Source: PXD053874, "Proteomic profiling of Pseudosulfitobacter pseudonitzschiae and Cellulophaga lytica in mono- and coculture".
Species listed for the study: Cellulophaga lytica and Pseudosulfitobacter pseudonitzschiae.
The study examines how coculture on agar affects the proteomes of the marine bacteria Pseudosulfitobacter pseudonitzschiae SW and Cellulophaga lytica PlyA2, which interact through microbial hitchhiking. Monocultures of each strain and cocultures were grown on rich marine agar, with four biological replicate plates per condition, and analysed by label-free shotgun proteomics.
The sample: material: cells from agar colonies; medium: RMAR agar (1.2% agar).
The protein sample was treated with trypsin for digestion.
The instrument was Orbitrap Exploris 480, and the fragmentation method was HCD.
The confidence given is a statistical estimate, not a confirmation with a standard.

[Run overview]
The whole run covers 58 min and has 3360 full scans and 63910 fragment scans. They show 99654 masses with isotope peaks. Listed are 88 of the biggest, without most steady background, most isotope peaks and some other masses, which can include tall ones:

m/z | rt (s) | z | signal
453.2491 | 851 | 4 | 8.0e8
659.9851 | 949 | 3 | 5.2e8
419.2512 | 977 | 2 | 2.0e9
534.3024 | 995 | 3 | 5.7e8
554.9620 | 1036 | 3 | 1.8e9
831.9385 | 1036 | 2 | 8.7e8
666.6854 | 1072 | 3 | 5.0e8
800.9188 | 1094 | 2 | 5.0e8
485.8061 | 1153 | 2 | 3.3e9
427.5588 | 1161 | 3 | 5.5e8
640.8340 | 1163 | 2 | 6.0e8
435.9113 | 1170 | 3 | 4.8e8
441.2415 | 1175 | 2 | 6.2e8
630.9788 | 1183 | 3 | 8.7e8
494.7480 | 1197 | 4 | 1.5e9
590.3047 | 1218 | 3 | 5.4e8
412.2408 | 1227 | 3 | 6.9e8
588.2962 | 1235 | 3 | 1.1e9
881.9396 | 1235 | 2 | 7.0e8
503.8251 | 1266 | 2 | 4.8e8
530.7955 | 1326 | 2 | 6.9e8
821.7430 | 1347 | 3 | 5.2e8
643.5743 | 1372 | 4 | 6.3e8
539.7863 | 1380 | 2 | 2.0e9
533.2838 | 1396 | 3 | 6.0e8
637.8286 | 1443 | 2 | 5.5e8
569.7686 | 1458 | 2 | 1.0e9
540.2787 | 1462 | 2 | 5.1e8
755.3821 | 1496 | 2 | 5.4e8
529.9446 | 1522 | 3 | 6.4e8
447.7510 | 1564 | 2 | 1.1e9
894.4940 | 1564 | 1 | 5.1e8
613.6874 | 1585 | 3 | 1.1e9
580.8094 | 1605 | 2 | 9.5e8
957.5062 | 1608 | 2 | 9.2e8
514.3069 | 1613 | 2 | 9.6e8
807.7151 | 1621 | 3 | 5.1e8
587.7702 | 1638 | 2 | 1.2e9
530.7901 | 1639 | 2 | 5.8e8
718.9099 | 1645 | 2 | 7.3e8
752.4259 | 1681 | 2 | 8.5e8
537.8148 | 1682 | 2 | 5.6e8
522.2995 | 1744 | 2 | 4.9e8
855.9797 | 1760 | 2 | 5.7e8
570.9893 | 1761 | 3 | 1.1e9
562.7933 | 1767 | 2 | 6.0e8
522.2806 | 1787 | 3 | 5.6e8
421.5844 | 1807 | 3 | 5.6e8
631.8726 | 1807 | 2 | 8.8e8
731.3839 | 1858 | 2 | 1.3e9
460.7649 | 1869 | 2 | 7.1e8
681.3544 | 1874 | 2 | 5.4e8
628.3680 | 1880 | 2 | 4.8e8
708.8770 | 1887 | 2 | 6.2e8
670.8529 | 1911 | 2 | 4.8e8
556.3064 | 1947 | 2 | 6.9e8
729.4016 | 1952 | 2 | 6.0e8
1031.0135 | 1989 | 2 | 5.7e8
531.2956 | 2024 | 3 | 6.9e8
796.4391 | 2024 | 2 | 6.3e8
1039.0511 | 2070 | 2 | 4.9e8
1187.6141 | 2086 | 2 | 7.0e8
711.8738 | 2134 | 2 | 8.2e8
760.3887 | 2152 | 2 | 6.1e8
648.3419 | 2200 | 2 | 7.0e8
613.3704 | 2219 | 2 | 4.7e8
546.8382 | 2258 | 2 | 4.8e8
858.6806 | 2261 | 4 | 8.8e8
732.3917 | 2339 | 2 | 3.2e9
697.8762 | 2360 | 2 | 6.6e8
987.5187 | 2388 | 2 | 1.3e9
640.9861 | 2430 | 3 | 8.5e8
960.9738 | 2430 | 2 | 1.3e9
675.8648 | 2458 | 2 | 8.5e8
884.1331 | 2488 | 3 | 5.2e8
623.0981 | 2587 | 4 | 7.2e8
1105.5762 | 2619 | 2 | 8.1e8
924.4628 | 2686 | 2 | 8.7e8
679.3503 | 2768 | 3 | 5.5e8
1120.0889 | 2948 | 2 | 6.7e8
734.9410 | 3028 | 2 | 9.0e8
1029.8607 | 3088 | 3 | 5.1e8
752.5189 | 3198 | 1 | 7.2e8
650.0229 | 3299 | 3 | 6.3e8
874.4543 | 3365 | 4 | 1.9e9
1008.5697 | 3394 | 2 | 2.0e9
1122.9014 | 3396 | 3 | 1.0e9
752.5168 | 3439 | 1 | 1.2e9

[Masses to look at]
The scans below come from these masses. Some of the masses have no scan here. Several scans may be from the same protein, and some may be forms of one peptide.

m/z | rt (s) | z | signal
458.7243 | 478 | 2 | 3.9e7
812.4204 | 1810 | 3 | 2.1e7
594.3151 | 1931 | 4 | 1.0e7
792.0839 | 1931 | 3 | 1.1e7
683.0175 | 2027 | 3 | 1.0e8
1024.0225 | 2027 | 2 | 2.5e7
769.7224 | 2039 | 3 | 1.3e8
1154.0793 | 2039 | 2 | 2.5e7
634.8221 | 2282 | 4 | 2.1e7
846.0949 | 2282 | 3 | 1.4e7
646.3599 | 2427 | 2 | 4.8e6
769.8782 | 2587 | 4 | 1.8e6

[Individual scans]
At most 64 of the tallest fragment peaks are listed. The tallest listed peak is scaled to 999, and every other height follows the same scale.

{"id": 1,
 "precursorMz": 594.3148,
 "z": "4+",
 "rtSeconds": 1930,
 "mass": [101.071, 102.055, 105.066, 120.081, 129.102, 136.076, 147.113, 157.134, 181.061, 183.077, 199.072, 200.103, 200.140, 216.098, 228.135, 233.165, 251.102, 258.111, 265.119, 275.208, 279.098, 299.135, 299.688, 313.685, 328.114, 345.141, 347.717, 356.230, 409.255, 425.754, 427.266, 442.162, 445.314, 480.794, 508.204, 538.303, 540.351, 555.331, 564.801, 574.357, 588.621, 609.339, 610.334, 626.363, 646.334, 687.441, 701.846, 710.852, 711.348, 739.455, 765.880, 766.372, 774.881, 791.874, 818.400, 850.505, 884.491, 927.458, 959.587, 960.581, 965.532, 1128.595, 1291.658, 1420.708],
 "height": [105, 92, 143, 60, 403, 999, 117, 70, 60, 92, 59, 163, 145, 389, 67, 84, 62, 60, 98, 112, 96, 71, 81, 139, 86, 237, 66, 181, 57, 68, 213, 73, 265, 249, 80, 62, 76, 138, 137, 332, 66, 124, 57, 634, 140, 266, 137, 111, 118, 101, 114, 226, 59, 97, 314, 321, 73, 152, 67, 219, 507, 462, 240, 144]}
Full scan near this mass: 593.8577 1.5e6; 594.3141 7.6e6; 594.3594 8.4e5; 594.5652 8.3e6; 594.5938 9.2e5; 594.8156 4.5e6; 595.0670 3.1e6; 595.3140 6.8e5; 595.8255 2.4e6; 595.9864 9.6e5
Likeliest peptide: AQKVQAISQEYYDYLEGLKK
Est. probability: 0.99
Explained peaks: y1 147.113; y2 275.208; y4 445.314; y5 574.357; y6 687.441; y7 850.505; y7^2 425.754; y8 965.532; y9 1128.595; y9^2 564.801; y10 1291.658; y10^2 646.334; y11 1420.708; y11^2 710.852; y12^2 774.881; y13^2 818.400; b2 200.103; b4 427.266; b5 555.331; b6 626.363; b6^2 313.685; y1-H2O 129.102; y11-H2O^2 701.846; y12-H2O^2 765.880; y12-NH3^2 766.372; b2-NH3 183.077; b4-H2O 409.255; b5-NH3 538.303; b6-NH3 609.339; internal VQ-CO 200.140; internal SQ 216.098; internal VQ 228.135; internal YD-CO 251.102; internal QE 258.111; internal YD 279.098; internal SQE 345.141; internal QKV 356.230; internal YYD 442.162; internal SQEY 508.204; immonium Q 101.071; immonium E 102.055; immonium Y 136.076; y11^2 M+1 711.348

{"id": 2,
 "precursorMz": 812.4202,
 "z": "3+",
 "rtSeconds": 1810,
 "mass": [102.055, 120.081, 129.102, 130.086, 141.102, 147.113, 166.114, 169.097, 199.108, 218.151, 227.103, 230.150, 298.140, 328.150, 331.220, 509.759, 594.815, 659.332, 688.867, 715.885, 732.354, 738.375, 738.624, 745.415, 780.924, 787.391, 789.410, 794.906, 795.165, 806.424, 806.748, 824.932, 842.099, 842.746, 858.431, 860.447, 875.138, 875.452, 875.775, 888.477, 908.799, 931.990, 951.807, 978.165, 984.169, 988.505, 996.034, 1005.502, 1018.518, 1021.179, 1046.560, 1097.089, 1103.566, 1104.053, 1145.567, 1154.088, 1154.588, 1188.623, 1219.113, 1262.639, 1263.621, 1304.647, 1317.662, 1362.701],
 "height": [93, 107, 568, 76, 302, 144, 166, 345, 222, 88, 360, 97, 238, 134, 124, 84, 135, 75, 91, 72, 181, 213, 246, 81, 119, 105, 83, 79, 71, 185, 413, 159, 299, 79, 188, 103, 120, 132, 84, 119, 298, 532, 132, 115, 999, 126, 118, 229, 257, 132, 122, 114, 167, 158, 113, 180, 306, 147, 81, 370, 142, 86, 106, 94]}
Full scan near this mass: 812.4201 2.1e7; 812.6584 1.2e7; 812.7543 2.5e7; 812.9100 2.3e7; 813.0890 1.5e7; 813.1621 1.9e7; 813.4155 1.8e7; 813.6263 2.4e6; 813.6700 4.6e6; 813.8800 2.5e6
Likeliest peptide: KTTENNVAFLEGLGTKAEENAAK
Est. probability: 0.99
Explained peaks: y1 147.113; y2 218.151; y7 732.354; y8 860.447; y10 1018.518; y10^2 509.759; y12 1188.623; y12^2 594.815; y13 1317.662; y13^2 659.332; y14^2 715.885; y15^2 789.410; y16^2 824.932; y19^2 988.505; y21^2 1103.566; y22^2 1154.088; b2 230.150; b7 787.391; b8 858.431; b9 1005.502; b12 1304.647; y1-H2O 129.102; y1-NH3 130.086; y22-NH3^2 1145.567; parent-H2O^3 806.424; parent-NH3^3 806.748; immonium E 102.055; immonium F 120.081; y22^2 M+1 1154.588

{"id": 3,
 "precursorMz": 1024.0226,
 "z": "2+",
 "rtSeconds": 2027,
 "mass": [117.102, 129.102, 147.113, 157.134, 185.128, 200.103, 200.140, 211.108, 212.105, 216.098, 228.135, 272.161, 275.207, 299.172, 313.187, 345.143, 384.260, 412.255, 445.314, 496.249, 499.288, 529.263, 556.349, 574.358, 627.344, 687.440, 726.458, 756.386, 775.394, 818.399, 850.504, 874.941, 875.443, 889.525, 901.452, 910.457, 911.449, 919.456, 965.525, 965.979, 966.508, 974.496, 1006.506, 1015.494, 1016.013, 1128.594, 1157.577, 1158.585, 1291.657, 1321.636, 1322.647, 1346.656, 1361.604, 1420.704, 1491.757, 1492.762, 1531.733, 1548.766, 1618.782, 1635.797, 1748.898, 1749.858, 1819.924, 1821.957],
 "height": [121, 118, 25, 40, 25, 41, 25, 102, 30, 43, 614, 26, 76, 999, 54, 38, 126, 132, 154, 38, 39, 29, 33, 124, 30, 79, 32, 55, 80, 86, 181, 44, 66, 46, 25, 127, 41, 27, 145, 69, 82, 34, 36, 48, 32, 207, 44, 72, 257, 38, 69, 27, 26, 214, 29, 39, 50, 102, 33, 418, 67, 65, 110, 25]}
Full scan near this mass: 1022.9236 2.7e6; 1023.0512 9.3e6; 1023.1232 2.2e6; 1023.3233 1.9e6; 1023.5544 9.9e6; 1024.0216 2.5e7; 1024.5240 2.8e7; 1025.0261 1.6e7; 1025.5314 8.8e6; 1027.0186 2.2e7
Compared with scan 1, this peptide measures about 327.20 Da lighter. The peaks in common include scan 1's y5, y6, y7, y8, y9, y10, y11 and y13^2. Moved by the same mass: scan 1's b5 to 228.135 (b2 here), b6 to 299.172 (b3 here).
Likeliest peptide: VQAISQEYYDYLEGLKK
Est. probability: 0.99
Explained peaks: y1 147.113; y2 275.207; y4 445.314; y5 574.358; y6 687.440; y7 850.504; y8 965.525; y9 1128.594; y10 1291.657; y11 1420.704; y12 1548.766; y13 1635.797; y13^2 818.399; y14^2 874.941; y15 1819.924; y15^2 910.457; y16^2 974.496; b2 228.135; b3 299.172; b4 412.255; b5 499.288; b6 627.344; b7 756.386; b8 919.456; y1-H2O 129.102; y5-H2O 556.349; y12-NH3 1531.733; y13-NH3 1618.782; y16-NH3^2 965.979; b2-NH3 211.108; b8-H2O 901.452; a2 200.140; a4 384.260; internal AI-CO 157.134; internal AI 185.128; internal QA 200.103; internal SQ 216.098; internal AIS 272.161; internal QAI 313.187; internal SQE 345.143; y14^2 M+1 875.443

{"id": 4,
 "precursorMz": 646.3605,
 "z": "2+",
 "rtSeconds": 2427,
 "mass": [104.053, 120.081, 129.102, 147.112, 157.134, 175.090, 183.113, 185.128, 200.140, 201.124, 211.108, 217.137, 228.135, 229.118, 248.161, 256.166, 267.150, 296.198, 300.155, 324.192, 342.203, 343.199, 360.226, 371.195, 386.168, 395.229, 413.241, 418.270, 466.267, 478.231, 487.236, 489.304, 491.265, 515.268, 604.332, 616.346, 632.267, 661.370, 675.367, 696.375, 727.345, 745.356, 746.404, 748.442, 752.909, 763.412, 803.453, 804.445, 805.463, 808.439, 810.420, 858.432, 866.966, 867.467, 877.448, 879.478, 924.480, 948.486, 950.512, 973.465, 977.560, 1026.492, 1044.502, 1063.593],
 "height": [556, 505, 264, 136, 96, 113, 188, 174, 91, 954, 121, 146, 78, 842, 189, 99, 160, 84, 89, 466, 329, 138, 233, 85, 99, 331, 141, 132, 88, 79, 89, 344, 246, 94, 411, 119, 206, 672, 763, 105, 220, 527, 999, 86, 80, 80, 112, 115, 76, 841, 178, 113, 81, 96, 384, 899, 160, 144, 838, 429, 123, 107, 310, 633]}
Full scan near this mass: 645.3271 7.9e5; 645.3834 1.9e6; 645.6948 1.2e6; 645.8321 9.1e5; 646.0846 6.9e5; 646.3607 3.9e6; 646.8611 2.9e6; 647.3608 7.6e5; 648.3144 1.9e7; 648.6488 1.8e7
Likeliest peptide: EVLAAFGLMNVK
Est. probability: 0.99
Explained peaks: y1 147.112; y3 360.226; y4 491.265; y6 661.370; y7 808.439; y8 879.478; y9 950.512; y10 1063.593; b2 229.118; b3 342.203; b4 413.241; y1-H2O 129.102; y3-NH3 343.199; b2-H2O 211.108; b3-H2O 324.192; b4-H2O 395.229; b5-H2O 466.267; a2 201.124; internal LA-CO 157.134; internal LA 185.128; internal LAA 256.166; immonium M 104.053; immonium F 120.081

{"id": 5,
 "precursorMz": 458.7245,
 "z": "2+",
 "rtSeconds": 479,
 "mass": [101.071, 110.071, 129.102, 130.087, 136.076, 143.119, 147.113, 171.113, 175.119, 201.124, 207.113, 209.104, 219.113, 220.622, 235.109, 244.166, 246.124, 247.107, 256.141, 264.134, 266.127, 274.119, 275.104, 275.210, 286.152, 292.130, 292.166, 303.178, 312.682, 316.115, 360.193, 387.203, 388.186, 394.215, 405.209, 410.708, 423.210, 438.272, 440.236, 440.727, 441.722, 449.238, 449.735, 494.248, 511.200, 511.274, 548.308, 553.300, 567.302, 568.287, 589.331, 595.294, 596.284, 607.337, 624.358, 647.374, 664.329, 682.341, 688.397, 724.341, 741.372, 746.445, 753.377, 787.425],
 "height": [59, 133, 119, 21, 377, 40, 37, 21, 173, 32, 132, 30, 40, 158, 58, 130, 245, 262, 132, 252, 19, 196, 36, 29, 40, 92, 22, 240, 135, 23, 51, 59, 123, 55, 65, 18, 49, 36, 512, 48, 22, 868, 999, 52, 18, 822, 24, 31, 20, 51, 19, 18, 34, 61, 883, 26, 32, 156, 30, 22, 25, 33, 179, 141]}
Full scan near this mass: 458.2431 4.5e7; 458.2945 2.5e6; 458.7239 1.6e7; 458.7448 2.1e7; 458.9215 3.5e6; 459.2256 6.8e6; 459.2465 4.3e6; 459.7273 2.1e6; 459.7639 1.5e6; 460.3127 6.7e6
Likeliest peptide: YAEDYKK
Est. probability: 0.90
Explained peaks: y1 147.113; y2 275.210; y3 438.272; y4 553.300; y5 682.341; y6 753.377; b2 235.109; y1-H2O 129.102; y1-NH3 130.087; y5-H2O 664.329; a2 207.113; immonium Y 136.076

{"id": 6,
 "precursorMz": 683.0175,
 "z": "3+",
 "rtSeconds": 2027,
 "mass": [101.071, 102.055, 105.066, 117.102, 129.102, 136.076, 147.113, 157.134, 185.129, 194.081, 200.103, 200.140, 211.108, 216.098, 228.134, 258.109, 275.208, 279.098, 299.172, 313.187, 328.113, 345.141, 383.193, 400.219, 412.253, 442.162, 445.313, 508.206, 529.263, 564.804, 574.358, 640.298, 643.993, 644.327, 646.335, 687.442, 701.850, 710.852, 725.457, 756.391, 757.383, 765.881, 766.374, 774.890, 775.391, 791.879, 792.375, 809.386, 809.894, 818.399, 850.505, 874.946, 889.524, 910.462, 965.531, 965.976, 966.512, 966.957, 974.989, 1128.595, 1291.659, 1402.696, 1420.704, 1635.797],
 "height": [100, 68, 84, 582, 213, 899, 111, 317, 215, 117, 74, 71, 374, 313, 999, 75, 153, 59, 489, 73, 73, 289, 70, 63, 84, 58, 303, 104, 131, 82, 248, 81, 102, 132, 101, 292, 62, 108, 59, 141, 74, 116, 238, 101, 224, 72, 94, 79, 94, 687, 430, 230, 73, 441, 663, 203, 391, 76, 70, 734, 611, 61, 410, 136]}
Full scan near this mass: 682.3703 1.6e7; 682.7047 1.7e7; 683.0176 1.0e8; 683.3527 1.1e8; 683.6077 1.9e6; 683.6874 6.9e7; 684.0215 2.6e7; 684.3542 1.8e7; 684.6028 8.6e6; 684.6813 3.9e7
The same neutral mass as scan 3, in a different charge state and at about the same time. Shared peaks include scan 3's y8, y9, y10, y11, y13, y13^2, y14^2 and y15^2.
Likeliest peptide: VQAISQEYYDYLEGLKK
Est. probability: 0.99
Explained peaks: y1 147.113; y2 275.208; y4 445.313; y5 574.358; y6 687.442; y7 850.505; y8 965.531; y9 1128.595; y9^2 564.804; y10 1291.659; y10^2 646.335; y11 1420.704; y11^2 710.852; y12^2 774.890; y13 1635.797; y13^2 818.399; y14^2 874.946; y15^2 910.462; b2 228.134; b3 299.172; b4 412.253; b7 756.391; y1-H2O 129.102; y11-H2O 1402.696; y11-H2O^2 701.850; y12-H2O^2 765.881; y12-NH3^2 766.374; y13-NH3^2 809.894; y16-NH3^2 965.976; b2-NH3 211.108; a2 200.140; internal AI-CO 157.134; internal AI 185.129; internal QA 200.103; internal SQ 216.098; internal QE 258.109; internal YD 279.098; internal QAI 313.187; internal SQE 345.141; internal QAIS 400.219; internal YYD 442.162; internal SQEY 508.206; immonium Q 101.071; immonium E 102.055; immonium Y 136.076

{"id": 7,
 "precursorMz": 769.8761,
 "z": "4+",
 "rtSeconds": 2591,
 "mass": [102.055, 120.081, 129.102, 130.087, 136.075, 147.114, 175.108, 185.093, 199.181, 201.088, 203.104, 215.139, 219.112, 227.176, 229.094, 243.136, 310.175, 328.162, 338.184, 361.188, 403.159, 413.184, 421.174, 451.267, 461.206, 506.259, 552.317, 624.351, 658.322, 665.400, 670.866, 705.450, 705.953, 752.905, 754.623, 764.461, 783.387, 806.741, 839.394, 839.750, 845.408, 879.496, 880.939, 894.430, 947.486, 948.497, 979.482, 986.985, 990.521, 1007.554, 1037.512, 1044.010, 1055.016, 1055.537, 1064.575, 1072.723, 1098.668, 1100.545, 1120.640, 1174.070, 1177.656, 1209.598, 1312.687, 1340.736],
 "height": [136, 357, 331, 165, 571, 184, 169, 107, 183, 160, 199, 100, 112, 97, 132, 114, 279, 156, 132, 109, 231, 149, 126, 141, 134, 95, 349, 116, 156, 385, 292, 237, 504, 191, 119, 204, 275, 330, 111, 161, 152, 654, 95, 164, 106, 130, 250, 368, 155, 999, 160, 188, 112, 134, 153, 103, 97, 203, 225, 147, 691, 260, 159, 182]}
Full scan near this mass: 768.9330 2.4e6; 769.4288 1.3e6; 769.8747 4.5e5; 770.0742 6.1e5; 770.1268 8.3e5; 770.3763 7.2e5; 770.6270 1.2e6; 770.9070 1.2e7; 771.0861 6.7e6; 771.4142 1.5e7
Likeliest peptide: TTENNVAFLEGLGTKAEENAAKYAEDYK
Est. probability: 0.90
Explained peaks: y1 147.114; y2 310.175; y16^2 894.430; y18^2 979.482; y19^2 1044.010; y20^2 1100.545; y21^2 1174.070; y22^2 1209.598; y22^3 806.741; y23^3 839.750; b2 203.104; y1-H2O 129.102; y1-NH3 130.087; b2-H2O 185.093; a2 175.108; internal NNV 328.162; immonium E 102.055; immonium F 120.081; immonium Y 136.075

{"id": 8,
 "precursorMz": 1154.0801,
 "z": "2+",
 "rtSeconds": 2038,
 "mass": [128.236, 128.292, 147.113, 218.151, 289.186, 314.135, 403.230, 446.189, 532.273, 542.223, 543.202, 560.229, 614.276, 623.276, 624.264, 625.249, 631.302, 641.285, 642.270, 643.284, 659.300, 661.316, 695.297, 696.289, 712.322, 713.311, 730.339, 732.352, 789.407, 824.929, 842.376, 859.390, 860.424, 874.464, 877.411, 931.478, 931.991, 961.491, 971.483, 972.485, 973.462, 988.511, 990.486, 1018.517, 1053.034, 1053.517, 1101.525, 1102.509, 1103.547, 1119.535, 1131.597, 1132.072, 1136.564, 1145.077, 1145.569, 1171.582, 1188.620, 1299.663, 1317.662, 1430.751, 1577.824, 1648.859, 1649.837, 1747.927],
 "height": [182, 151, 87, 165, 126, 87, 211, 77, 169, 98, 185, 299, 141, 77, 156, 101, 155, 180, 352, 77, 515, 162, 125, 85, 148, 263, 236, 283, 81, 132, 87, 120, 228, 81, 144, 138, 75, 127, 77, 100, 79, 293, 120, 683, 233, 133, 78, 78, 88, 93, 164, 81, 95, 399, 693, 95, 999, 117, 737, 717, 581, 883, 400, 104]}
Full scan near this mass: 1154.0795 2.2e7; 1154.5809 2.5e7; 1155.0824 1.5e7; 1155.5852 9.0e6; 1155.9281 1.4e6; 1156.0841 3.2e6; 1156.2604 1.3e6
Compared with scan 2, this peptide measures about 128.09 Da lighter. The peaks in common include that scan's y7, y10, y12, y13, y15^2, y16^2, y19^2 and y21^2. Moved by the same mass: scan 2's b7 to 659.300 (b6 here), b8 to 730.339 (b7 here), b9 to 877.411 (b8 here).
Likeliest peptide: TTENNVAFLEGLGTKAEENAAK
Est. probability: 0.99
Explained peaks: y1 147.113; y2 218.151; y3 289.186; y4 403.230; y5 532.273; y6 661.316; y7 732.352; y9 961.491; y10 1018.517; y11 1131.597; y12 1188.620; y13 1317.662; y14 1430.751; y15 1577.824; y15^2 789.407; y16 1648.859; y16^2 824.929; y17 1747.927; y17^2 874.464; y18^2 931.478; y19^2 988.511; y20^2 1053.034; y21^2 1103.547; b4 446.189; b5 560.229; b6 659.300; b7 730.339; b8 877.411; b9 990.486; b10 1119.535; y12-NH3 1171.582; y13-H2O 1299.663; b3-H2O 314.135; b5-H2O 542.223; b5-NH3 543.202; b6-H2O 641.285; b6-NH3 642.270; b7-H2O 712.322; b7-NH3 713.311; b8-H2O 859.390; b9-H2O 972.485; b9-NH3 973.462; b10-H2O 1101.525; b10-NH3 1102.509; a6 631.302; parent-H2O^2 1145.077; parent-NH3^2 1145.569

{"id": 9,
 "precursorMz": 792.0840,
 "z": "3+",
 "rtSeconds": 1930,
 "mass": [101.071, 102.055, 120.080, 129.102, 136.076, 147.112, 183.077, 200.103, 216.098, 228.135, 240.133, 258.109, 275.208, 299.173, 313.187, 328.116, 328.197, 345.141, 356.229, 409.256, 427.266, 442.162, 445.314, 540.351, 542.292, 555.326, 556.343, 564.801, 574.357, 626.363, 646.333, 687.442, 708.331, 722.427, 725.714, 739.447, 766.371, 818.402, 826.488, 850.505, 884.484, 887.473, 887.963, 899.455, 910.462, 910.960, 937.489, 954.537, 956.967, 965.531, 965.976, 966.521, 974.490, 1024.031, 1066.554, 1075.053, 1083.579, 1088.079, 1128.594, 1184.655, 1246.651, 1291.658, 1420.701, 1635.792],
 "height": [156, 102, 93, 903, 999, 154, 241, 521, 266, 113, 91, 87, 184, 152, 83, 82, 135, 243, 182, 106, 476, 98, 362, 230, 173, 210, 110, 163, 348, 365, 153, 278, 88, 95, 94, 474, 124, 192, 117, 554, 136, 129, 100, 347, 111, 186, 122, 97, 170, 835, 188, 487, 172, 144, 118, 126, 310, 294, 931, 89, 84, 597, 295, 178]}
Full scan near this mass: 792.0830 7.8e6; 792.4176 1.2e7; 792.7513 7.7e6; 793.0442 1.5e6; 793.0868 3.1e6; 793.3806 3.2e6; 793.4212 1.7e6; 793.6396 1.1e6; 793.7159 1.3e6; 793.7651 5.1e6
Same neutral mass as scan 1, at another charge and at about the same time. Recurring here: scan 1's y7, y8, y9, y9^2, y10, y10^2, y11 and y13^2.
Likeliest peptide: AQKVQAISQEYYDYLEGLKK
Est. probability: 0.99
Explained peaks: y1 147.112; y2 275.208; y4 445.314; y5 574.357; y6 687.442; y7 850.505; y8 965.531; y9 1128.594; y9^2 564.801; y10 1291.658; y10^2 646.333; y11 1420.701; y13 1635.792; y13^2 818.402; y15^2 910.462; y16^2 974.490; y17^2 1024.031; y18^2 1088.079; y18^3 725.714; b2 200.103; b3 328.197; b4 427.266; b5 555.326; b6 626.363; b7 739.447; b9 954.537; b10 1083.579; b10^2 542.292; b11 1246.651; y1-H2O 129.102; y5-H2O 556.343; y12-NH3^2 766.371; y16-NH3^2 965.976; b2-NH3 183.077; b4-H2O 409.256; b7-NH3 722.427; b10-NH3 1066.554; internal SQ 216.098; internal VQ 228.135; internal QE 258.109; internal VQA 299.173; internal QAI 313.187; internal SQE 345.141; internal QKV 356.229; internal YYD 442.162; immonium Q 101.071; immonium E 102.055; immonium Y 136.076; y15^2 M+1 910.960

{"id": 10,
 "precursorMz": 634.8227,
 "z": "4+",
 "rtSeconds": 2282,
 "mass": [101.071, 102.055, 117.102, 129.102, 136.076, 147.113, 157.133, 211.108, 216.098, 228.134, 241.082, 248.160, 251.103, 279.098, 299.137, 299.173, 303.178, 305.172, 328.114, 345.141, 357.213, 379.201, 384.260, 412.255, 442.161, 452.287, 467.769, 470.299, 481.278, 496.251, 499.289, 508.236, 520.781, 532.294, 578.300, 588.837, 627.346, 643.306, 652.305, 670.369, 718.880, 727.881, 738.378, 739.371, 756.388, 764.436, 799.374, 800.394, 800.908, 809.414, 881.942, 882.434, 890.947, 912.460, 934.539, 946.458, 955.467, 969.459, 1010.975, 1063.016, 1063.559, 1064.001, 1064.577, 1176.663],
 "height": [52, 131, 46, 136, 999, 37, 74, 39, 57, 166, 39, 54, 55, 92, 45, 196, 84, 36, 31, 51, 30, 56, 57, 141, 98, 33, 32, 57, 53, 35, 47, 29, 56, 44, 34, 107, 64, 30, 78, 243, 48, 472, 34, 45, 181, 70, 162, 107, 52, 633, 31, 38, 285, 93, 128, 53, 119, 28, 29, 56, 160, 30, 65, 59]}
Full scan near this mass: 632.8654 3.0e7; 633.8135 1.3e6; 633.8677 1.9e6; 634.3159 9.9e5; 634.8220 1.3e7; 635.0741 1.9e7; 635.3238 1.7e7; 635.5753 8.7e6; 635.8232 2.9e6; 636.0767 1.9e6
Against scan 6, the neutral mass is about 489.23 Da heavier. The peaks in common include scan 6's b2, b3, b4, b7 and y1. Shifted by that mass, divided by the ion's charge: scan 6's y2 to 764.436 (y6 here), y4 to 934.539 (y8 here), y6 to 1176.663 (y10 here), y9^2 to 809.414 (y13^2 here), y10^2 to 890.947 (y14^2 here).
Likeliest peptide: VQAISQEYYDYLEGLKKEMTK
Est. probability: 0.99
Explained peaks: y1 147.113; y2 248.160; y3 379.201; y6 764.436; y8 934.539; y8^2 467.769; y9^2 532.294; y10 1176.663; y10^2 588.837; y11^2 670.369; y12^2 727.881; y13^2 809.414; y14^2 890.947; y15^2 955.467; y17^2 1063.016; b2 228.134; b3 299.173; b4 412.255; b5 499.289; b6 627.346; b7 756.388; y1-H2O 129.102; y12-H2O^2 718.880; y13-NH3^2 800.908; y14-H2O^2 881.942; y14-NH3^2 882.434; y15-H2O^2 946.458; y16-NH3^2 1010.975; b2-NH3 211.108; b5-H2O 481.278; b7-H2O 738.378; a4 384.260; internal SQ 216.098; internal YD-CO 251.103; internal YD 279.098; internal SQE 345.141; internal YYD 442.161; immonium Q 101.071; immonium E 102.055; immonium Y 136.076

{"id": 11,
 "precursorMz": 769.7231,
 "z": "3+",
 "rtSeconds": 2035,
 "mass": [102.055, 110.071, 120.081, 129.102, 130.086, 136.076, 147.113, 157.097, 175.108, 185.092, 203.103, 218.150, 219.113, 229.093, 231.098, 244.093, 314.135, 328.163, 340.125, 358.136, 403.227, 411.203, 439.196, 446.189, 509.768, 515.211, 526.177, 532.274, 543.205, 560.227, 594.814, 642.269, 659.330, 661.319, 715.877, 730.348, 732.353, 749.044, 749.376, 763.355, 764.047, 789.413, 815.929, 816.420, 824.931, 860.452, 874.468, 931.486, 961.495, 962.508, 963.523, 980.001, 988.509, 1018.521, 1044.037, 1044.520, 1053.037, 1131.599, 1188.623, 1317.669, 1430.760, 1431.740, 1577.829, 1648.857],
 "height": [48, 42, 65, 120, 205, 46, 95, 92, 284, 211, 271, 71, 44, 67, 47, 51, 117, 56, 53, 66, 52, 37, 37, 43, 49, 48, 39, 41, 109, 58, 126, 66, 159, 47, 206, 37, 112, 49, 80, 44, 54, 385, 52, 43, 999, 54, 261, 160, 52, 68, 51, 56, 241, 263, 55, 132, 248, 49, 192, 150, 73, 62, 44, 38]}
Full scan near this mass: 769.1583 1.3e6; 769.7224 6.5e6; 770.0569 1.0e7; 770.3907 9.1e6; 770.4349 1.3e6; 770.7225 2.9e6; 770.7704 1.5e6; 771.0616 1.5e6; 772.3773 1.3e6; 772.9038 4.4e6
Same neutral mass as scan 8, in a different charge state and at about the same time. Recurring here: scan 8's y15, y15^2, y16, y16^2, y17^2, y18^2, y19^2 and y20^2.
Likeliest peptide: TTENNVAFLEGLGTKAEENAAK
Est. probability: 0.99
Explained peaks: y1 147.113; y2 218.150; y4 403.227; y5 532.274; y6 661.319; y7 732.353; y8 860.452; y9 961.495; y10 1018.521; y10^2 509.768; y11 1131.599; y12 1188.623; y12^2 594.814; y13 1317.669; y13^2 659.330; y14 1430.760; y14^2 715.877; y15 1577.829; y15^2 789.413; y16 1648.857; y16^2 824.931; y17^2 874.468; y18^2 931.486; y19^2 988.509; y20^2 1053.037; b2 203.103; b4 446.189; b5 560.227; y1-H2O 129.102; y1-NH3 130.086; y16-H2O^2 815.929; y16-NH3^2 816.420; y19-NH3^2 980.001; y20-H2O^2 1044.037; y20-NH3^2 1044.520; b2-H2O 185.092; b3-H2O 314.135; b5-NH3 543.205; b6-NH3 642.269; a2 175.108; parent-NH3^3 764.047; internal AF 219.113; internal NN 229.093; internal TE 231.098; internal EN 244.093; internal NNV 328.163; internal ENN-H2O 340.125; internal ENN 358.136; immonium E 102.055; immonium F 120.081

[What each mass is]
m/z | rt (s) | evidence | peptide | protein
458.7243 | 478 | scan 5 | YAEDYKK | Gliding motility-associated protein GldM (F0RCB2)
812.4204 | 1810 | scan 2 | KTTENNVAFLEGLGTKAEENAAK | Gliding motility-associated protein GldM (F0RCB2)
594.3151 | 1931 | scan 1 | AQKVQAISQEYYDYLEGLKK | Gliding motility-associated protein GldM (F0RCB2)
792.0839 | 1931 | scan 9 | AQKVQAISQEYYDYLEGLKK | Gliding motility-associated protein GldM (F0RCB2)
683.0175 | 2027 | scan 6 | VQAISQEYYDYLEGLKK | Gliding motility-associated protein GldM (F0RCB2)
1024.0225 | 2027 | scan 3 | VQAISQEYYDYLEGLKK | Gliding motility-associated protein GldM (F0RCB2)
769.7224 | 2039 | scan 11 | TTENNVAFLEGLGTKAEENAAK | Gliding motility-associated protein GldM (F0RCB2)
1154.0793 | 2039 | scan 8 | TTENNVAFLEGLGTKAEENAAK | Gliding motility-associated protein GldM (F0RCB2)
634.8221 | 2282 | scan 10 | VQAISQEYYDYLEGLKKEMTK | Gliding motility-associated protein GldM (F0RCB2)
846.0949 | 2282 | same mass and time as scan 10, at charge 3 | VQAISQEYYDYLEGLKKEMTK | Gliding motility-associated protein GldM (F0RCB2)
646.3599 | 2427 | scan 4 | EVLAAFGLMNVK | Gliding motility-associated protein GldM (F0RCB2)
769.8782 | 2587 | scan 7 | TTENNVAFLEGLGTKAEENAAKYAEDYK | Gliding motility-associated protein GldM (F0RCB2)

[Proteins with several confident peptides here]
- Scans 1, 2, 3, 4, 5, 6, 7, 8, 9, 10 and 11: 8 peptides of Gliding motility-associated protein GldM (Celly_0757, F0RCB2). These scans cover residues 31-42 and 49-102 of its 519 residues.